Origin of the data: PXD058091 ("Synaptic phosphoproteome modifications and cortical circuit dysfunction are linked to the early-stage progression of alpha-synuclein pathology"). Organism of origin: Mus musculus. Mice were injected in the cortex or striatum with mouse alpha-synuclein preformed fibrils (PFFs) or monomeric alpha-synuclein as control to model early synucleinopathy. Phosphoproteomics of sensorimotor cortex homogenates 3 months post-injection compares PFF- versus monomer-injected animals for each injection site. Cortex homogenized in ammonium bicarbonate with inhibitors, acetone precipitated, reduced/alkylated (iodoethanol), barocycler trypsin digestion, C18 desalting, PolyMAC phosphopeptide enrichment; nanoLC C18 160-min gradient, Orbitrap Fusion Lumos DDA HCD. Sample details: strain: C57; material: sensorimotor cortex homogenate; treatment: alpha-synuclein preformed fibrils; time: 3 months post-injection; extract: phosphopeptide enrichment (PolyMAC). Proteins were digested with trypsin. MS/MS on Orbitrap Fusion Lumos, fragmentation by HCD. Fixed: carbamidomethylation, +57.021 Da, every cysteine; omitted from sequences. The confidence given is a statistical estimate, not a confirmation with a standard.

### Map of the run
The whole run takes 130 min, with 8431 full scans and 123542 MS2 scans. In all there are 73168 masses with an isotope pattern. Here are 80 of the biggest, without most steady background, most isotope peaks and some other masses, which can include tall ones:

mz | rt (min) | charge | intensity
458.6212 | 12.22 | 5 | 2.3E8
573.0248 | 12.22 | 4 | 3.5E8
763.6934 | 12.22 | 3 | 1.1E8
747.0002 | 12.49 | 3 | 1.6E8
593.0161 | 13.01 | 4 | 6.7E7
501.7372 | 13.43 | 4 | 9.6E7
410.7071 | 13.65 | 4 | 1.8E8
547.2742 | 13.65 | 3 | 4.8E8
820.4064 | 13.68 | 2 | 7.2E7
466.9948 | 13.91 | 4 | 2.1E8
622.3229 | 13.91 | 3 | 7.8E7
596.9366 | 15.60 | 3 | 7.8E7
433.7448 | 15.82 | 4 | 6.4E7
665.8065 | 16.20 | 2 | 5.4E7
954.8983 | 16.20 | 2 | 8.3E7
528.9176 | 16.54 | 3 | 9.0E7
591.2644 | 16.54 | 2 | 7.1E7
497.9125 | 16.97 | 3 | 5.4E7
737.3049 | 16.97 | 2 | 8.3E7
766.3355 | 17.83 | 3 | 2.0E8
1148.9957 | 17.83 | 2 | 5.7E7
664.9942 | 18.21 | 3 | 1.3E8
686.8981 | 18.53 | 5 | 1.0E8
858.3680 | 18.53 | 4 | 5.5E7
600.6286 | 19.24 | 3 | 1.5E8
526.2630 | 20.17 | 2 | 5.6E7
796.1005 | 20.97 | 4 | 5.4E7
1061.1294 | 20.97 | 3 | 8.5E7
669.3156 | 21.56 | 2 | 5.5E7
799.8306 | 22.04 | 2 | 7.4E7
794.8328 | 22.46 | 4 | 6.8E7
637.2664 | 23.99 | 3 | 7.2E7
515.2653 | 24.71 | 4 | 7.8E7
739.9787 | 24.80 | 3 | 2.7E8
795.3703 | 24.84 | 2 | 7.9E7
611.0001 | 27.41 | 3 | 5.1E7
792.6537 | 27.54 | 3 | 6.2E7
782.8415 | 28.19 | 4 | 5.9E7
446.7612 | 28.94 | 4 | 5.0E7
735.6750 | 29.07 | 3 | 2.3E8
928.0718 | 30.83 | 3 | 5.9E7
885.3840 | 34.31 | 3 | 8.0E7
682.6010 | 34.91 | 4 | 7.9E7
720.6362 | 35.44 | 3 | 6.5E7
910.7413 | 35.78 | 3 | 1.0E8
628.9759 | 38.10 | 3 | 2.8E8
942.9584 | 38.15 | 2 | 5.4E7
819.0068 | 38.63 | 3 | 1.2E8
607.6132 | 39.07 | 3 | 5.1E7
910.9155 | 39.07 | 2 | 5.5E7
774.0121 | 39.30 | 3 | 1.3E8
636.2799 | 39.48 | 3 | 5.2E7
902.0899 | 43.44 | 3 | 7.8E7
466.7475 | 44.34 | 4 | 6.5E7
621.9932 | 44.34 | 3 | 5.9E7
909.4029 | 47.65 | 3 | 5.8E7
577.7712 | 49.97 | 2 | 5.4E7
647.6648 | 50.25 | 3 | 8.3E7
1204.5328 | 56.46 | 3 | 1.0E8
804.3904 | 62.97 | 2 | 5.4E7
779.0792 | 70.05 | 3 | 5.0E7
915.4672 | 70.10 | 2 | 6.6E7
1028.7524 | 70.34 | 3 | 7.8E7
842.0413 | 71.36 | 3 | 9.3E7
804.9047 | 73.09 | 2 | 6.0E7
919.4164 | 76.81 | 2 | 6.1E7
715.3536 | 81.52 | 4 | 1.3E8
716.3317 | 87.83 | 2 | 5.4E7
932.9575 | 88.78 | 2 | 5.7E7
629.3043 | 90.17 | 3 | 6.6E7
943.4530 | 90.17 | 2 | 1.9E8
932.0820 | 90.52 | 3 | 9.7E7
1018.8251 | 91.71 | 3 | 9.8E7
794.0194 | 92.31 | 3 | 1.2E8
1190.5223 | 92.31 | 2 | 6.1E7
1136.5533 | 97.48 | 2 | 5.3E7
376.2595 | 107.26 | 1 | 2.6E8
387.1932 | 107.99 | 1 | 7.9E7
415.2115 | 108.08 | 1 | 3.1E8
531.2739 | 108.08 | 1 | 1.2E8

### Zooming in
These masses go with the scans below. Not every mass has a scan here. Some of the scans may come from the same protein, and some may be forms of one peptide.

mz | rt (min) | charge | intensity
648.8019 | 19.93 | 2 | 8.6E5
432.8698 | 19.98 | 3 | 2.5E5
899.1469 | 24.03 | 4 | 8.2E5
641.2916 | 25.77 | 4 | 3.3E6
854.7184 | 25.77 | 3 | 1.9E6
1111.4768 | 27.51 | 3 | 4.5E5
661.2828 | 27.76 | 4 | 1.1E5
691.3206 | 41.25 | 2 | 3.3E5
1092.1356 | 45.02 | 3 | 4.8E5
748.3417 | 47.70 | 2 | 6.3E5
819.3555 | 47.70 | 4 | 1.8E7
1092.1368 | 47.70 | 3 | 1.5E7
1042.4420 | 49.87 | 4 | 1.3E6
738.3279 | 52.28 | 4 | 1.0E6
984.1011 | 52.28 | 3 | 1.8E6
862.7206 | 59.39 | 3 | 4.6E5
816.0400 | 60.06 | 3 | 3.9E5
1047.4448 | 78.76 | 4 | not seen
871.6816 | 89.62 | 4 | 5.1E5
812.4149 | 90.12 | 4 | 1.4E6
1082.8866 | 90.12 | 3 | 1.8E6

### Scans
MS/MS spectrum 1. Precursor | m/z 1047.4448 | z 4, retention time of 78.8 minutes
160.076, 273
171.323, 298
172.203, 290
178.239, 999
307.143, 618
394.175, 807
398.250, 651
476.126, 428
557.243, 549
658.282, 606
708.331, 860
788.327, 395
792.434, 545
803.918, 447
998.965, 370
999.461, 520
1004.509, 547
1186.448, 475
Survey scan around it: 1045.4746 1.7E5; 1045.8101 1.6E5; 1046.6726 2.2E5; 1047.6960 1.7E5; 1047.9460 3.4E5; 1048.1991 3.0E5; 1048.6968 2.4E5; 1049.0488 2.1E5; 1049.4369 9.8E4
Annotated peaks:
y2 307.143
y3 394.175
y4 557.243
y5 658.282
b3 398.250
b7-H3PO4 792.434
Proposed sequence: IRQPS[Phospho]IDLTDDDQTSSVPHSAISDIMSS[Phospho]DQETYSCK, very low or IRQPS[Phospho]IDLTDDDQTSSVPHSAISDIMS[Phospho]SDQETYSCK, very low
Too few site-determining ions to place the modification firmly.
From: Centrosomal protein of 170 kDa (Cep170, Q6A065), if the peptide is right

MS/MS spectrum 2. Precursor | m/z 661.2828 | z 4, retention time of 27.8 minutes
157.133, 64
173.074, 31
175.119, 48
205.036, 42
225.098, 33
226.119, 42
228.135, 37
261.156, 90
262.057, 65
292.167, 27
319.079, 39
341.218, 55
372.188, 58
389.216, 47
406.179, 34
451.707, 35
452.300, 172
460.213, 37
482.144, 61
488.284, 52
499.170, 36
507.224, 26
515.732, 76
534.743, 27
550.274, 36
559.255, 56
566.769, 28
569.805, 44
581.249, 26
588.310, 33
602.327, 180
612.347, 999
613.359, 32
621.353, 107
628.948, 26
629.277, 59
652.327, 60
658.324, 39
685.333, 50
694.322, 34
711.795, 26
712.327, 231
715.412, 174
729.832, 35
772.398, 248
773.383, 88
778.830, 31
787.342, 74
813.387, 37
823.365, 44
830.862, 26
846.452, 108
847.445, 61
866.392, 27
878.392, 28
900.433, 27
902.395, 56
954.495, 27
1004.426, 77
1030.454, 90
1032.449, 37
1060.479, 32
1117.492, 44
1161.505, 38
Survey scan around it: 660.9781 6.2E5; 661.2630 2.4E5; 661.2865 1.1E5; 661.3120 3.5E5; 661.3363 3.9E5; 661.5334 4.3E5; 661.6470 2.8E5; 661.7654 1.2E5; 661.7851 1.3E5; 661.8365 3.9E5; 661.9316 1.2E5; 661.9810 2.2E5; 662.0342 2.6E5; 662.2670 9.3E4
Annotated peaks:
y2 261.156
y13++ 778.830
b6 685.333
b7 813.387
b8 900.433
y10-H3PO4 1004.426
y11-H3PO4++ 566.769
y13-H3PO4++ 729.832
y14-H3PO4++ 787.342
y16-H3PO4++ 866.392
b10-H2O++ 534.743
a2 157.133
Proposed sequence: AIAHYEQSADYYKGEES[Phospho]NSSANK, very low or AIAHYEQSADYYKGEESNS[Phospho]SANK, very low or AIAHYEQSADYYKGEESNSS[Phospho]ANK, very low
Too few site-determining ions to place the modification firmly.
From: Beta-soluble NSF attachment protein (Napb, P28663) (or a close relative)

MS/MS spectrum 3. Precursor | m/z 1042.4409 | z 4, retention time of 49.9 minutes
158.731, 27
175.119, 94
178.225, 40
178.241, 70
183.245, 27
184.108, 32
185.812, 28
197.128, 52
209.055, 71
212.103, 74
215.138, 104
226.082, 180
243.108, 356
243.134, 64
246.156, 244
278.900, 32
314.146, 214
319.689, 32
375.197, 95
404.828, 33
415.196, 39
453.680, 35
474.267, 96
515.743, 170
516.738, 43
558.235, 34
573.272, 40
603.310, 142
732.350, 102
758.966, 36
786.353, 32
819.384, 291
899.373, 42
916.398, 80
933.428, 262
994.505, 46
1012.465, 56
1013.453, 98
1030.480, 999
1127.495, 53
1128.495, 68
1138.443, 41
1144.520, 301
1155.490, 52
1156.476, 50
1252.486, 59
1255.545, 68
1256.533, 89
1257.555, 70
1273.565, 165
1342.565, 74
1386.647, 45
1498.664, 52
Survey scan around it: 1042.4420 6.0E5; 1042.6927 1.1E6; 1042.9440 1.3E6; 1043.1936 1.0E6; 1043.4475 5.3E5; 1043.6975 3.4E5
Annotated peaks:
y1 175.119
y2 246.156
y3 375.197
y4 474.267
y5 603.310
y6 732.350
y7 819.384
y8 933.428
y9 1030.480
y9++ 515.743
y10 1144.520
y11 1273.565
y12 1386.647
b2 243.108
b3 314.146
b4 415.196
b21+++ 758.966
y8-NH3 916.398
y9-H2O 1012.465
y9-NH3 1013.453
y10-NH3 1127.495
y11-H2O 1255.545
y11-NH3 1256.533
y13-NH3 1498.664
b2-NH3 226.082
internal NP-CO 184.108
internal TI-H2O 197.128
internal NP 212.103
internal TI 215.138
internal IE 243.134
y10-NH3 isotope 1128.495
Proposed sequence: NQATSASSEKDNDDDQS[Phospho]DKGTYTIELENPNSEEVEAR, very low or NQATSASS[Phospho]EKDNDDDQSDKGTYTIELENPNSEEVEAR, very low or NQATSAS[Phospho]SEKDNDDDQSDKGTYTIELENPNSEEVEAR, very low or NQATSASSEKDNDDDQSDKGT[Phospho]YTIELENPNSEEVEAR, very low
Too few site-determining ions to place the modification firmly.
From: Centrosomal protein of 170 kDa (Cep170, Q6A065), if the peptide is right

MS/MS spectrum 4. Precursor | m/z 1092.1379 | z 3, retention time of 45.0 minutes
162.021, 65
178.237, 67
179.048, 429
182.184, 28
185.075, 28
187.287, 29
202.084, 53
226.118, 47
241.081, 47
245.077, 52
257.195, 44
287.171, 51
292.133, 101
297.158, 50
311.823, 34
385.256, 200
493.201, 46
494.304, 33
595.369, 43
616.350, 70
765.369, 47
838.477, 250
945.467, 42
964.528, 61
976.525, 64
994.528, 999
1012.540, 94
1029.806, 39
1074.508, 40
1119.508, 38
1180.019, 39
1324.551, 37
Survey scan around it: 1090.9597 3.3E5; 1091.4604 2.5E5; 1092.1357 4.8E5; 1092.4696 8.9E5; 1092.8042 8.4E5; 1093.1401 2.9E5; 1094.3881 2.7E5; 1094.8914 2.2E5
Annotated peaks:
y1 179.048
y2 292.133
y5 493.201
b2 257.195
b5-H3PO4 494.304
b12-H3PO4++ 616.350
b20-H3PO4++ 945.467
b22-H3PO4++ 1074.508
internal SGG 202.084
internal PQA 297.158
Proposed sequence: KKS[Phospho]PATPQAKPDGAAGMAAEEEEDEYSGGLC, low or KKSPAT[Phospho]PQAKPDGAAGMAAEEEEDEYSGGLC, very low or KKSPATPQAKPDGAAGMAAEEEEDEY[Phospho]SGGLC, very low or KKSPATPQAKPDGAAGMAAEEEEDEYS[Phospho]GGLC, very low
Too few site-determining ions to place the modification firmly.
From: Gamma-soluble NSF attachment protein (Napg, Q9CWZ7)

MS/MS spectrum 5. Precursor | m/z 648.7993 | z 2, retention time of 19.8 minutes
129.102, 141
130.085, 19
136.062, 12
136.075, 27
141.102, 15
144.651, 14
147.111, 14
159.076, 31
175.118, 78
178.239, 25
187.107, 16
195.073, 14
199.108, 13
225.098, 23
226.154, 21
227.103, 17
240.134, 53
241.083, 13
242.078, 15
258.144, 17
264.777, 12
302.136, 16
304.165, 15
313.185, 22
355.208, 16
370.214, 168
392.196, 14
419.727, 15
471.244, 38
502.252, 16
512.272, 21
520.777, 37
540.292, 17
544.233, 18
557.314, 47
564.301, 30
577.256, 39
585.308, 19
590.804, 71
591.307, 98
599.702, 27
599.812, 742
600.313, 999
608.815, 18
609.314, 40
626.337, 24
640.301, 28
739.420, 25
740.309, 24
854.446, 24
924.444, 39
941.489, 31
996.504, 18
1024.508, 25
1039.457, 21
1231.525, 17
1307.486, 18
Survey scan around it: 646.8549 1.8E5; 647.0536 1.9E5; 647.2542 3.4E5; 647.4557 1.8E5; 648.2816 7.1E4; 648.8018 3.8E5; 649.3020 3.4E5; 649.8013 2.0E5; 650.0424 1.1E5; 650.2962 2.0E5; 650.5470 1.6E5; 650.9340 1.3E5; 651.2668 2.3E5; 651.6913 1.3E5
Annotated peaks:
y1 175.118
y2 304.165
y4 557.314
y8 1039.457
b2 159.076
b3 258.144
y4-NH3 540.292
y5-H3PO4 626.337
y6-H3PO4 739.420
y6-H3PO4++ 370.214
y7-H3PO4 854.446
y8-H3PO4 941.489
y8-H3PO4++ 471.244
y9-H3PO4++ 520.777
y10-H3PO4++ 564.301
b3-H2O 240.134
b10-H3PO4 1024.508
precursor-H3PO4++ 599.812
internal SV 187.107
internal VSD 302.136
precursor-H3PO4++ isotope 600.313
Proposed sequence: ASVSDLS[Phospho]PRER, very high
From: Thyroid hormone receptor-associated protein 3 (Thrap3, Q569Z6)

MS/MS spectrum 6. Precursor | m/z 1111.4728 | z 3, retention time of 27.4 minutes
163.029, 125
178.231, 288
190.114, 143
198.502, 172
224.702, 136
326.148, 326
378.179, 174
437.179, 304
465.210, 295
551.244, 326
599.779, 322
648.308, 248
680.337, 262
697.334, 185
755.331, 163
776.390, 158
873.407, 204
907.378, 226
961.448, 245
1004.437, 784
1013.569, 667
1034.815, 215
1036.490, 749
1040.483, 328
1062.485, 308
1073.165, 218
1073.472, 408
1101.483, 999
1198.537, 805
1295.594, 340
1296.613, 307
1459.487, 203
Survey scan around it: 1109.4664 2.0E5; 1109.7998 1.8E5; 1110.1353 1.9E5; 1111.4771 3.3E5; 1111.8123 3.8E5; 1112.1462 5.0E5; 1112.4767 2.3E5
Annotated peaks:
y3 378.179
y4 465.210
y8 907.378
y9 1004.437
y10 1101.483
y10++ 551.244
y11 1198.537
y11++ 599.779
y12 1295.594
y12++ 648.308
y19++ 1036.490
b3-H3PO4 326.148
internal PPREEA 680.337
Proposed sequence: QQS[Phospho]QPTKESS[Phospho]PPREEAPPPPPPTEDSCAK, low or QQSQPTKES[Phospho]S[Phospho]PPREEAPPPPPPTEDSCAK, very low or QQSQPT[Phospho]KESS[Phospho]PPREEAPPPPPPTEDSCAK, very low or QQS[Phospho]QPTKES[Phospho]SPPREEAPPPPPPTEDSCAK, very low
Too few site-determining ions to place the modification firmly.
From: DNA-binding protein SATB2 (Satb2, Q8VI24), if the peptide is right

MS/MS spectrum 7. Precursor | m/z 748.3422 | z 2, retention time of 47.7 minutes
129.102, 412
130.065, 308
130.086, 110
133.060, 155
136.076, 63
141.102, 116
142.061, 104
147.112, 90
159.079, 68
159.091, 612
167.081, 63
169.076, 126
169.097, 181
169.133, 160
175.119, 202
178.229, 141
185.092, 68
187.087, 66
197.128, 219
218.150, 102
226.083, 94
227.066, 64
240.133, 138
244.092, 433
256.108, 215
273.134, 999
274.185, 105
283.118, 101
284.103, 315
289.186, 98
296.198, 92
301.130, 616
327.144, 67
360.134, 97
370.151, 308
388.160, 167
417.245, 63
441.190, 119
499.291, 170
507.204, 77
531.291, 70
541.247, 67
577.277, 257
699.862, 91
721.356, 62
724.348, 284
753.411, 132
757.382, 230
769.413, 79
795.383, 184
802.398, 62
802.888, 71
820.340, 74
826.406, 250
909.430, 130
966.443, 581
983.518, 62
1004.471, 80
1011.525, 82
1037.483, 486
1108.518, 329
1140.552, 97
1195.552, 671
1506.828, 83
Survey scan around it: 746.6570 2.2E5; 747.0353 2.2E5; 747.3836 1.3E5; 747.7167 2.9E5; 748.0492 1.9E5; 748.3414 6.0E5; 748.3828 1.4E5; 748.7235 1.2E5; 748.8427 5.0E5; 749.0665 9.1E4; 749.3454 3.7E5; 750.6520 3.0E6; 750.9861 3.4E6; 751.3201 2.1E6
Annotated peaks:
y1 147.112
y2 218.150
y3 289.186
y4 417.245
y5 577.277
y6 724.348
y7 795.383
y8 909.430
y9 966.443
y10 1037.483
y11 1108.518
y12 1195.552
b2 301.130
b3 388.160
y1-H2O 129.102
y1-NH3 130.086
b2-H2O 283.118
b2-NH3 284.103
b3-H2O 370.151
b4-H2O 441.190
a2 273.134
internal CQA 360.134
internal AFCQ 507.204
imm W 159.091
Proposed sequence: NWSAAGNAFCQAAK, very high
From: Beta-soluble NSF attachment protein (Napb, P28663)

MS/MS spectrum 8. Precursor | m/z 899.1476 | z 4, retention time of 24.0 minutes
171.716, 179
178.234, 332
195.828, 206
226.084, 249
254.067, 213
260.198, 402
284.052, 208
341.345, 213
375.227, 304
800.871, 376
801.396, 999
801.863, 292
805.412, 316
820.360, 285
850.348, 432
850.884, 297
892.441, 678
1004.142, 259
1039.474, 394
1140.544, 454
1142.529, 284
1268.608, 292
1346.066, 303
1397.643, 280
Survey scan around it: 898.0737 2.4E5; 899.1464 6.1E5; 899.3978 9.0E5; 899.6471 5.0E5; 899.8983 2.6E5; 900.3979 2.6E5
Annotated peaks:
y2 260.198
y3 375.227
y8 805.412
y9 892.441
y11 1140.544
y12 1268.608
y13 1397.643
Proposed sequence: S[Phospho]SSKDSRPSQAAGDNQGDEAKEQTFSGGTSQDIK, very low or SSSKDSRPS[Phospho]QAAGDNQGDEAKEQTFSGGTSQDIK, very low or SSSKDS[Phospho]RPSQAAGDNQGDEAKEQTFSGGTSQDIK, very low or SS[Phospho]SKDSRPSQAAGDNQGDEAKEQTFSGGTSQDIK, very low
Too few site-determining ions to place the modification firmly.
From: Thyroid hormone receptor-associated protein 3 (Thrap3, Q569Z6), if the peptide is right

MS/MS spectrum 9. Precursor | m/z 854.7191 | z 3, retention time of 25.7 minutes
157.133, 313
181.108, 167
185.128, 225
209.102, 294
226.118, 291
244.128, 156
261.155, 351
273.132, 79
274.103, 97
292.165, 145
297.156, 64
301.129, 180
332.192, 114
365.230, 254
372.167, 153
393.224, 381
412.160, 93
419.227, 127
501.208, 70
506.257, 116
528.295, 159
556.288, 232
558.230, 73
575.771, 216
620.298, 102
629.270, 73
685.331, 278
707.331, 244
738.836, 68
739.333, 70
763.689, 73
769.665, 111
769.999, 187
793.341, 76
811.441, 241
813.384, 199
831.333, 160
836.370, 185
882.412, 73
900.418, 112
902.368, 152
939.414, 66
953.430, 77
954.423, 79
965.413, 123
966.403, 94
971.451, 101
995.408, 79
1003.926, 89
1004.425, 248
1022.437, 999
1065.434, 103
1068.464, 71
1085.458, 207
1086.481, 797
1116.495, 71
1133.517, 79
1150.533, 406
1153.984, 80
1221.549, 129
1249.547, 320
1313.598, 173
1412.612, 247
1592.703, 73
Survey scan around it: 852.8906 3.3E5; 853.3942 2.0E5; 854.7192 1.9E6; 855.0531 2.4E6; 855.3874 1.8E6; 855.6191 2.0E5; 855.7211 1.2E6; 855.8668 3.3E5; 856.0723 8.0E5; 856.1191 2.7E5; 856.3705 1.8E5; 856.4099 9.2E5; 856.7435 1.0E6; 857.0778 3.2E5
Annotated peaks:
y2 261.155
y3 332.192
y4 419.227
y5 506.257
y6 620.298
y7 707.331
y8 836.370
y9 965.413
y10 1022.437
y11 1150.533
y11++ 575.771
y12 1313.598
y13++ 738.836
y17++ 939.414
y18++ 1003.926
y19++ 1085.458
y20++ 1153.984
y20+++ 769.665
y21+++ 793.341
b2 185.128
b4 393.224
b5 556.288
b6 685.331
b7 813.384
b8 900.418
b9 971.451
b10 1086.481
b11 1249.547
b12 1412.612
y2-NH3 244.128
y10-H2O 1004.425
y11-NH3 1133.517
y18-NH3++ 995.408
b8-H2O 882.412
b9-NH3 954.423
b10-H2O 1068.464
a2 157.133
a4 365.230
a5 528.295
a11 1221.549
internal AH-CO 181.108
internal AH 209.102
internal HY-CO 273.132
internal SAD 274.103
internal YK 292.165
internal HY 301.129
internal AHY 372.167
internal AHYE 501.208
internal HYEQ 558.230
y13++ isotope 739.333
y20+++ isotope 769.999
Proposed sequence: AIAHYEQSADYYKGEESNSSANK, very high
From: Beta-soluble NSF attachment protein (Napb, P28663) (or a close relative)

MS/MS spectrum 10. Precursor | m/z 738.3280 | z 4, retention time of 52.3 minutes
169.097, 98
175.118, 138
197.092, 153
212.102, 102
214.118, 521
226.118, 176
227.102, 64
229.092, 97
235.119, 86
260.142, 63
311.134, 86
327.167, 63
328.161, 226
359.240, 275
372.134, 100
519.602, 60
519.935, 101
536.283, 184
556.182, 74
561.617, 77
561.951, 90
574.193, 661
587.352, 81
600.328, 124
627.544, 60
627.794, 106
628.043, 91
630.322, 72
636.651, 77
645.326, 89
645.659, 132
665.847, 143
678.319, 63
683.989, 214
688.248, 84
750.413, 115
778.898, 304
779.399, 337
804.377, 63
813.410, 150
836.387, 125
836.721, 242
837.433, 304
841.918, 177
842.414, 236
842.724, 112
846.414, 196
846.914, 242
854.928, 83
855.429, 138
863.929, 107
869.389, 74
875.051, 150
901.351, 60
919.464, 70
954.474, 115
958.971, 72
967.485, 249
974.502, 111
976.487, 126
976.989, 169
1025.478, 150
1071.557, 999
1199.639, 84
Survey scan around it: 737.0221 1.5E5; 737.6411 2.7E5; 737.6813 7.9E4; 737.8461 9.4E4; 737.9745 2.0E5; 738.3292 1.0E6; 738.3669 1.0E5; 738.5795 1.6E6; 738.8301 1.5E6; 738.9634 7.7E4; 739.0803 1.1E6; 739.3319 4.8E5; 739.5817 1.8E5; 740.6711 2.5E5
Annotated peaks:
y1 175.118
y3 359.240
y5 587.352
y6 750.413
y7 837.433
y8 974.502
y9 1071.557
y9++ 536.283
y10 1199.639
y10++ 600.328
y11++ 665.847
y13++ 778.898
y13+++ 519.602
y17++ 1025.478
y17+++ 683.989
y23+++ 875.051
b2 214.118
b3 328.161
b9 901.351
y14-H3PO4++ 813.410
y15-H3PO4++ 863.929
y17-H3PO4++ 976.487
b2-NH3 197.092
b3-NH3 311.134
internal NP 212.102
internal PQ 226.118
internal PE 227.102
internal NN 229.092
internal PH 235.119
internal MK 260.142
internal PQT 327.167
internal PGGC 372.134
internal PGGCSD 574.193
y13+++ isotope 519.935
y13++ isotope 779.399
y17-H3PO4++ isotope 976.989
Proposed sequence: VNNPGGCSDPQTS[Phospho]PEMKPHSYLDAIR, very high
From: E3 ubiquitin-protein ligase makorin-2 (Mkrn2, Q9ERV1)

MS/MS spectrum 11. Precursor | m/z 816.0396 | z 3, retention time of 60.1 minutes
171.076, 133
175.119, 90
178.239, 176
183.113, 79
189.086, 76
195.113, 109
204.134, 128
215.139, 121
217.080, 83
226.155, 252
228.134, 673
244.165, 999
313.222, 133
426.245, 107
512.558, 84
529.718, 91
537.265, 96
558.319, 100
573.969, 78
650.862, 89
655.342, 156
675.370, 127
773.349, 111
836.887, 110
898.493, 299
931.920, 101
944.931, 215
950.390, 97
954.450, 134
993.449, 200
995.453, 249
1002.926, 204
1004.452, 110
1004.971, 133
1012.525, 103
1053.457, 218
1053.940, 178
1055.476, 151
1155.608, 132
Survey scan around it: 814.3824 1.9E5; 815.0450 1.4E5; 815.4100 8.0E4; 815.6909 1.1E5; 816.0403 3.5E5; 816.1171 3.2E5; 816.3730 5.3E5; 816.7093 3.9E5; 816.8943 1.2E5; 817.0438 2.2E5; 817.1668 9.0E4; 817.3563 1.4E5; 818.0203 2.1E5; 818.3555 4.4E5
Annotated peaks:
y2 244.165
y5 558.319
y8 898.493
y18++ 1002.926
y19++ 1053.457
b3 228.134
y2-H2O 226.155
y6-H2O 655.342
y11-H3PO4 1155.608
y17-H2O++ 950.390
y19-H3PO4++ 1004.452
internal TS-H2O 171.076
internal TS 189.086
internal LT 215.139
internal SE 217.080
Proposed sequence: GGLLTSEEDSGFSTS[Phospho]PKDNSLPK, low or GGLLTSEEDSGFS[Phospho]TSPKDNSLPK, very low or GGLLTSEEDSGFST[Phospho]SPKDNSLPK, very low
Too few site-determining ions to place the modification firmly.
From: Zinc finger protein 148 (Znf148, Q61624), if the peptide is right

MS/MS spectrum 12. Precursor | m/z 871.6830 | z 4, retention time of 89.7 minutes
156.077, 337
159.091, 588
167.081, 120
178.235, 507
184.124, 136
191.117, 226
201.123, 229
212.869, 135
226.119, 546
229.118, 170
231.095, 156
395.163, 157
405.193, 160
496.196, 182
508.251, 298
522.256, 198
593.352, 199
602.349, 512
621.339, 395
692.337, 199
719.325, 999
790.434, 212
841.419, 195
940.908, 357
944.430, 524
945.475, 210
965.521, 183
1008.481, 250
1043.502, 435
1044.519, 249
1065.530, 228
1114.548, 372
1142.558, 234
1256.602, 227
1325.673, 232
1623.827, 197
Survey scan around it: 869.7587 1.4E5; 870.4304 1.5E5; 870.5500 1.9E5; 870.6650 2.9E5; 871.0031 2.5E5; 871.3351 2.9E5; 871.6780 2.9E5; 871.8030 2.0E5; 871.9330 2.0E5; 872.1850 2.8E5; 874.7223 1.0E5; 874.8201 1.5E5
Annotated peaks:
y6 602.349
y8 790.434
y22++ 1114.548
b7 719.325
b10 944.430
b11 1043.502
b11++ 522.256
b12 1142.558
b25+++ 841.419
y3-H2O++ 159.091
y11-H2O 1044.519
y14-H3PO4 1325.673
y20-H3PO4++ 965.521
y22-H3PO4++ 1065.530
b7-H3PO4 621.339
internal SL 201.123
internal AGP 226.119
Proposed sequence: RAS[Phospho]AGPVPGAVVIAEGLHPSLPS[Phospho]PTGNSTPLGTSK as its M+1 isotope, low or RAS[Phospho]AGPVPGAVVIAEGLHPSLPSPT[Phospho]GNSTPLGTSK as its M+1 isotope, very low or RAS[Phospho]AGPVPGAVVIAEGLHPSLPSPTGNST[Phospho]PLGTSK as its M+1 isotope, very low or RAS[Phospho]AGPVPGAVVIAEGLHPSLPSPTGNS[Phospho]TPLGTSK as its M+1 isotope, very low
Too few site-determining ions to place the modification firmly.
From: TBC1 domain family member 10B (Tbc1d10b, Q8BHL3)

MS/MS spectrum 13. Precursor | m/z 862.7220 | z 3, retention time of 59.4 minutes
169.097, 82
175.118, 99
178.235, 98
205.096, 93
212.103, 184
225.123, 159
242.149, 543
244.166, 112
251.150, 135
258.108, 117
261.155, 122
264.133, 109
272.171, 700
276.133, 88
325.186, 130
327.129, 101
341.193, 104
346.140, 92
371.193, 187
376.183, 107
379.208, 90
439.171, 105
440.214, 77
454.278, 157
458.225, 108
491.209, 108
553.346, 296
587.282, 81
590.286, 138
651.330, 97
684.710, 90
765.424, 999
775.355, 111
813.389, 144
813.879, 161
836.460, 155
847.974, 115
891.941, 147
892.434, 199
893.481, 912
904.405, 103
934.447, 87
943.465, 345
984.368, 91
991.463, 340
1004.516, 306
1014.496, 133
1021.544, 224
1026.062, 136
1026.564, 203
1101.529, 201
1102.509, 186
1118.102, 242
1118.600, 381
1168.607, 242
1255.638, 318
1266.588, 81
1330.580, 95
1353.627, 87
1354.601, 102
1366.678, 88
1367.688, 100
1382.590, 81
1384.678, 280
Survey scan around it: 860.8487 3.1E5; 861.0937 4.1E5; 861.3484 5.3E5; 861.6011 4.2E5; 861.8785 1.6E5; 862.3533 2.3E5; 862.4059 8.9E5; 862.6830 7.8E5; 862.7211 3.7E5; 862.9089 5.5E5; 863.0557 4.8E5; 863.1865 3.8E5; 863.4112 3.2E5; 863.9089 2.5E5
Annotated peaks:
y3 261.155
y4 376.183
y5 491.209
y6 590.286
y8 775.355
y9 904.405
b2 205.096
y13-H3PO4 1330.580
y17-H3PO4++ 891.941
a3 264.133
Proposed sequence: FGSADNIPNLKDS[Phospho]LEEGQVDDGGK as its M+1 isotope, moderate or FGS[Phospho]ADNIPNLKDSLEEGQVDDGGK as its M+1 isotope, very low
Too few site-determining ions to place the modification firmly.
From: Transmembrane and coiled-coil domains protein 1 (Tmcc1, Q69ZZ6)

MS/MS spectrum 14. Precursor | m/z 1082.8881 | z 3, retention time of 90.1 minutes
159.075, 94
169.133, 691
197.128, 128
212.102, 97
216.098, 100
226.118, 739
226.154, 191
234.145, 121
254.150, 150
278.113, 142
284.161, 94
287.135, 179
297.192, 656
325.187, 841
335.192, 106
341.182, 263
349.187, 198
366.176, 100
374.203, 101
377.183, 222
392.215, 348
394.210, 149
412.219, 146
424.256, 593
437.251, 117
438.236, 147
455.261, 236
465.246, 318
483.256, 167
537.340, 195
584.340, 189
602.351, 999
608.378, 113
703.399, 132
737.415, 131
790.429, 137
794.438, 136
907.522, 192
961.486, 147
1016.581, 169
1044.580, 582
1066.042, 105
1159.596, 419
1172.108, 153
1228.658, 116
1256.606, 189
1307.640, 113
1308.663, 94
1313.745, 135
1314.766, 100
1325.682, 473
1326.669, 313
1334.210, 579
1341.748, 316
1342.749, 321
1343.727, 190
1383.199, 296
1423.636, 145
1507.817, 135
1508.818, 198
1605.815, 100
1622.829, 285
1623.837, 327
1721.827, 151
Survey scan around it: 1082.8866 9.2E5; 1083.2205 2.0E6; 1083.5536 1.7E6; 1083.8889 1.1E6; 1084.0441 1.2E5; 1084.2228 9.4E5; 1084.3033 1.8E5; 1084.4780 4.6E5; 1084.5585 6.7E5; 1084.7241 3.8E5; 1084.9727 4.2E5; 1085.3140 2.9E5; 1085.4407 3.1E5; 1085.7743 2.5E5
Annotated peaks:
y2 234.145
y3 335.192
y4 392.215
y6 602.351
y7 703.399
y8 790.429
y10 961.486
y12 1159.596
y14 1423.636
b2 159.075
b4 287.135
b6 483.256
y4-H2O 374.203
y6-H2O 584.340
y17-H3PO4 1622.829
b3-H2O 212.102
b5-H2O 366.176
b6-H2O 465.246
b17-H2O 1508.818
a6 455.261
internal SAG 216.098
internal AGP 226.118
internal GPV 254.150
internal AGPV 325.187
internal PGAVV 424.256
internal PGAVVI 537.340
y17-H3PO4 isotope 1623.837
Proposed sequence: ASAGPVPGAVVIAEGLHPSLPS[Phospho]PTGNSTPLGTSK, high
From: TBC1 domain family member 10B (Tbc1d10b, Q8BHL3)

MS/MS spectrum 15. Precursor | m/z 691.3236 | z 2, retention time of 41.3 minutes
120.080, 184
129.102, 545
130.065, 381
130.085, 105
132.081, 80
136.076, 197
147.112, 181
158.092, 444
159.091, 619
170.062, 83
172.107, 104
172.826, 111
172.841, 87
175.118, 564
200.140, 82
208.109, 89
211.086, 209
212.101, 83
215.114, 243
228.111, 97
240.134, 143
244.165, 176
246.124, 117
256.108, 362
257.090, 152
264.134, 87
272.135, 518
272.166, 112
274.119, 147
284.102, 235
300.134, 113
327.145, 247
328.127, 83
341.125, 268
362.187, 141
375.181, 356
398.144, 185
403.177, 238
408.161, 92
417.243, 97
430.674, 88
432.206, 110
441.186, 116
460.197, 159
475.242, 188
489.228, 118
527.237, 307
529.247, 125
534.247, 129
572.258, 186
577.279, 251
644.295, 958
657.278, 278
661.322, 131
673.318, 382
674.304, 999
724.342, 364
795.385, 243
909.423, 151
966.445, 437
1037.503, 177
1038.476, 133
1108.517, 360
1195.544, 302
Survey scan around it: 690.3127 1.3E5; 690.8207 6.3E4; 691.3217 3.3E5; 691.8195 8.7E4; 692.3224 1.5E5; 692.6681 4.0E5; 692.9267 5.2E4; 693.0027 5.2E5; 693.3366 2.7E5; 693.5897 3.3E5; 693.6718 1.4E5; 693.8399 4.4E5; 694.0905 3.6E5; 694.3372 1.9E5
Relative to scan 7, the neutral mass is about 114.04 Da lighter. Recurring here: scan 7's y4, y5, y6, y7, y8, y9, y11 and y12. Shifted by that mass: scan 7's b3 to 274.119 (b2 here).
Annotated peaks:
y1 147.112
y4 417.243
y5 577.279
y6 724.342
y7 795.385
y8 909.423
y9 966.445
y11 1108.517
y12 1195.544
b2 274.119
y1-H2O 129.102
y1-NH3 130.085
y2-H2O 200.140
y3-NH3 272.166
b2-H2O 256.108
b3-H2O 327.145
a2 246.124
imm F 120.080
imm W 159.091
Proposed sequence: WSAAGNAFCQAAK, very high
From: Beta-soluble NSF attachment protein (Napb, P28663)

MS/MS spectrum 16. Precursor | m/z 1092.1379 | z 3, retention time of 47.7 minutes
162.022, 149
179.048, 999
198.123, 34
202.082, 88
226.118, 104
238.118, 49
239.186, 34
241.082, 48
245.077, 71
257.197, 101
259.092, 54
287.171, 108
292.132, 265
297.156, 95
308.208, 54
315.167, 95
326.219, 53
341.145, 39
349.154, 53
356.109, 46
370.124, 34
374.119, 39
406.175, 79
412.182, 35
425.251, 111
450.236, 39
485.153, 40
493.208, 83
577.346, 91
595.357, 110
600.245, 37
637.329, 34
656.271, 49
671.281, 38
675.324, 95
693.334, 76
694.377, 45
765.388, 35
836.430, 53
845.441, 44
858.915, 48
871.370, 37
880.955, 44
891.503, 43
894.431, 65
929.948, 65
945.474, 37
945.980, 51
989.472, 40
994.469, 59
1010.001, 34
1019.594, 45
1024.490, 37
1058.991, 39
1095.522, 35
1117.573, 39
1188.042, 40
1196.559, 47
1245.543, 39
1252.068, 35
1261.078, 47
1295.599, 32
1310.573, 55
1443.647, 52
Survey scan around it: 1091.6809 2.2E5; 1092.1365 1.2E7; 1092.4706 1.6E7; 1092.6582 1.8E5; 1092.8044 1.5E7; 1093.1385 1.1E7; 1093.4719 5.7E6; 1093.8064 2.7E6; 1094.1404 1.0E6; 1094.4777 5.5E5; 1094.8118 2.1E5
Annotated peaks:
y1 179.048
y2 292.132
y3 349.154
y4 406.175
y5 493.208
y6 656.271
b2 257.197
b6 693.334
b9 989.472
b10 1117.573
b17++ 858.915
b18++ 894.431
b19++ 929.948
b20++ 994.469
b21++ 1058.991
b23++ 1188.042
b24++ 1245.543
b2-H2O 239.186
b3-H3PO4 326.219
b6-H3PO4 595.357
b6-H2O 675.324
b9-H3PO4 891.503
b10-H3PO4 1019.594
b18-H3PO4++ 845.441
b19-H3PO4++ 880.955
b20-H3PO4++ 945.474
b21-H3PO4++ 1010.001
b24-H3PO4++ 1196.559
b25-H3PO4++ 1261.078
internal PQ-CO 198.123
internal SGG 202.082
internal PQ 226.118
internal EE-H2O 241.082
internal ED 245.077
internal EE 259.092
internal PQA 297.156
internal SGGL 315.167
internal PDGA 341.145
internal EED-H2O 356.109
internal EED 374.119
internal PDGAA 412.182
internal PQAK 425.251
internal PQAKPD 637.329
b20-H3PO4++ isotope 945.980
Proposed sequence: KKS[Phospho]PATPQAKPDGAAGMAAEEEEDEYSGGLC, high
From: Gamma-soluble NSF attachment protein (Napg, Q9CWZ7)

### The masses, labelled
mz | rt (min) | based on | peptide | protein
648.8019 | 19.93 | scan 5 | ASVSDLS[Phospho]PRER | Thrap3
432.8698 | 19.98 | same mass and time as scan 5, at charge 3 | ASVSDLS[Phospho]PRER | Thrap3
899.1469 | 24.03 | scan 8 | S[Phospho]SSKDSRPSQAAGDNQGDEAKEQTFSGGTSQDIK (only a guess) | Thrap3, if the peptide is right
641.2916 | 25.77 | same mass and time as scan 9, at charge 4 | AIAHYEQSADYYKGEESNSSANK | Napb (or a close relative)
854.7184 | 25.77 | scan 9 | AIAHYEQSADYYKGEESNSSANK | Napb (or a close relative)
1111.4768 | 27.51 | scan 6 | QQS[Phospho]QPTKESS[Phospho]PPREEAPPPPPPTEDSCAK (only a guess) | Satb2, if the peptide is right
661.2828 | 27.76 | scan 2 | AIAHYEQSADYYKGEES[Phospho]NSSANK (site uncertain) | Napb (or a close relative)
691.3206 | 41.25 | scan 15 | WSAAGNAFCQAAK | Napb
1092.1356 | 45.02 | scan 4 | KKS[Phospho]PATPQAKPDGAAGMAAEEEEDEYSGGLC (site uncertain) | Napg
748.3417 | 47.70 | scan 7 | NWSAAGNAFCQAAK | Napb
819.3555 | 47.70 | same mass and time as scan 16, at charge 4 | KKS[Phospho]PATPQAKPDGAAGMAAEEEEDEYSGGLC | Napg
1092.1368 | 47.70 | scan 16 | KKS[Phospho]PATPQAKPDGAAGMAAEEEEDEYSGGLC | Napg
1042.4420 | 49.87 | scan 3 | NQATSASSEKDNDDDQS[Phospho]DKGTYTIELENPNSEEVEAR (only a guess) | Cep170, if the peptide is right
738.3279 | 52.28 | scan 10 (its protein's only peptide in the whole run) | VNNPGGCSDPQTS[Phospho]PEMKPHSYLDAIR | Mkrn2 (rests on one peptide)
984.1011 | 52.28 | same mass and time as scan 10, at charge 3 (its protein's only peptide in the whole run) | VNNPGGCSDPQTS[Phospho]PEMKPHSYLDAIR | Mkrn2 (rests on one peptide)
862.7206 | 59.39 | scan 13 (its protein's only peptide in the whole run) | FGSADNIPNLKDS[Phospho]LEEGQVDDGGK as its M+1 isotope (site uncertain) | Tmcc1 (rests on one peptide)
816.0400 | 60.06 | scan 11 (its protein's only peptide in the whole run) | GGLLTSEEDSGFSTS[Phospho]PKDNSLPK (uncertain) | Znf148, if the peptide is right (rests on one peptide)
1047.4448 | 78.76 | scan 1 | IRQPS[Phospho]IDLTDDDQTSSVPHSAISDIMSS[Phospho]DQETYSCK (only a guess) | Cep170, if the peptide is right
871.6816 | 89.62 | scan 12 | RAS[Phospho]AGPVPGAVVIAEGLHPSLPS[Phospho]PTGNSTPLGTSK as its M+1 isotope (site uncertain) | Tbc1d10b
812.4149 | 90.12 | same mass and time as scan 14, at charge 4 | ASAGPVPGAVVIAEGLHPSLPS[Phospho]PTGNSTPLGTSK | Tbc1d10b
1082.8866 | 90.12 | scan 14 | ASAGPVPGAVVIAEGLHPSLPS[Phospho]PTGNSTPLGTSK | Tbc1d10b

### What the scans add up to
- Scans 2, 7, 9 and 15: 3 peptides of Beta-soluble NSF attachment protein (Napb, P28663). These scans cover residues 57-70 and 141-163 of its 298 residues. 1 of the peptides could also come from a close relative.
- Scans 12 and 14: 2 peptides of TBC1 domain family member 10B (Tbc1d10b, Q8BHL3). These scans cover residues 671-705 of its 798 residues.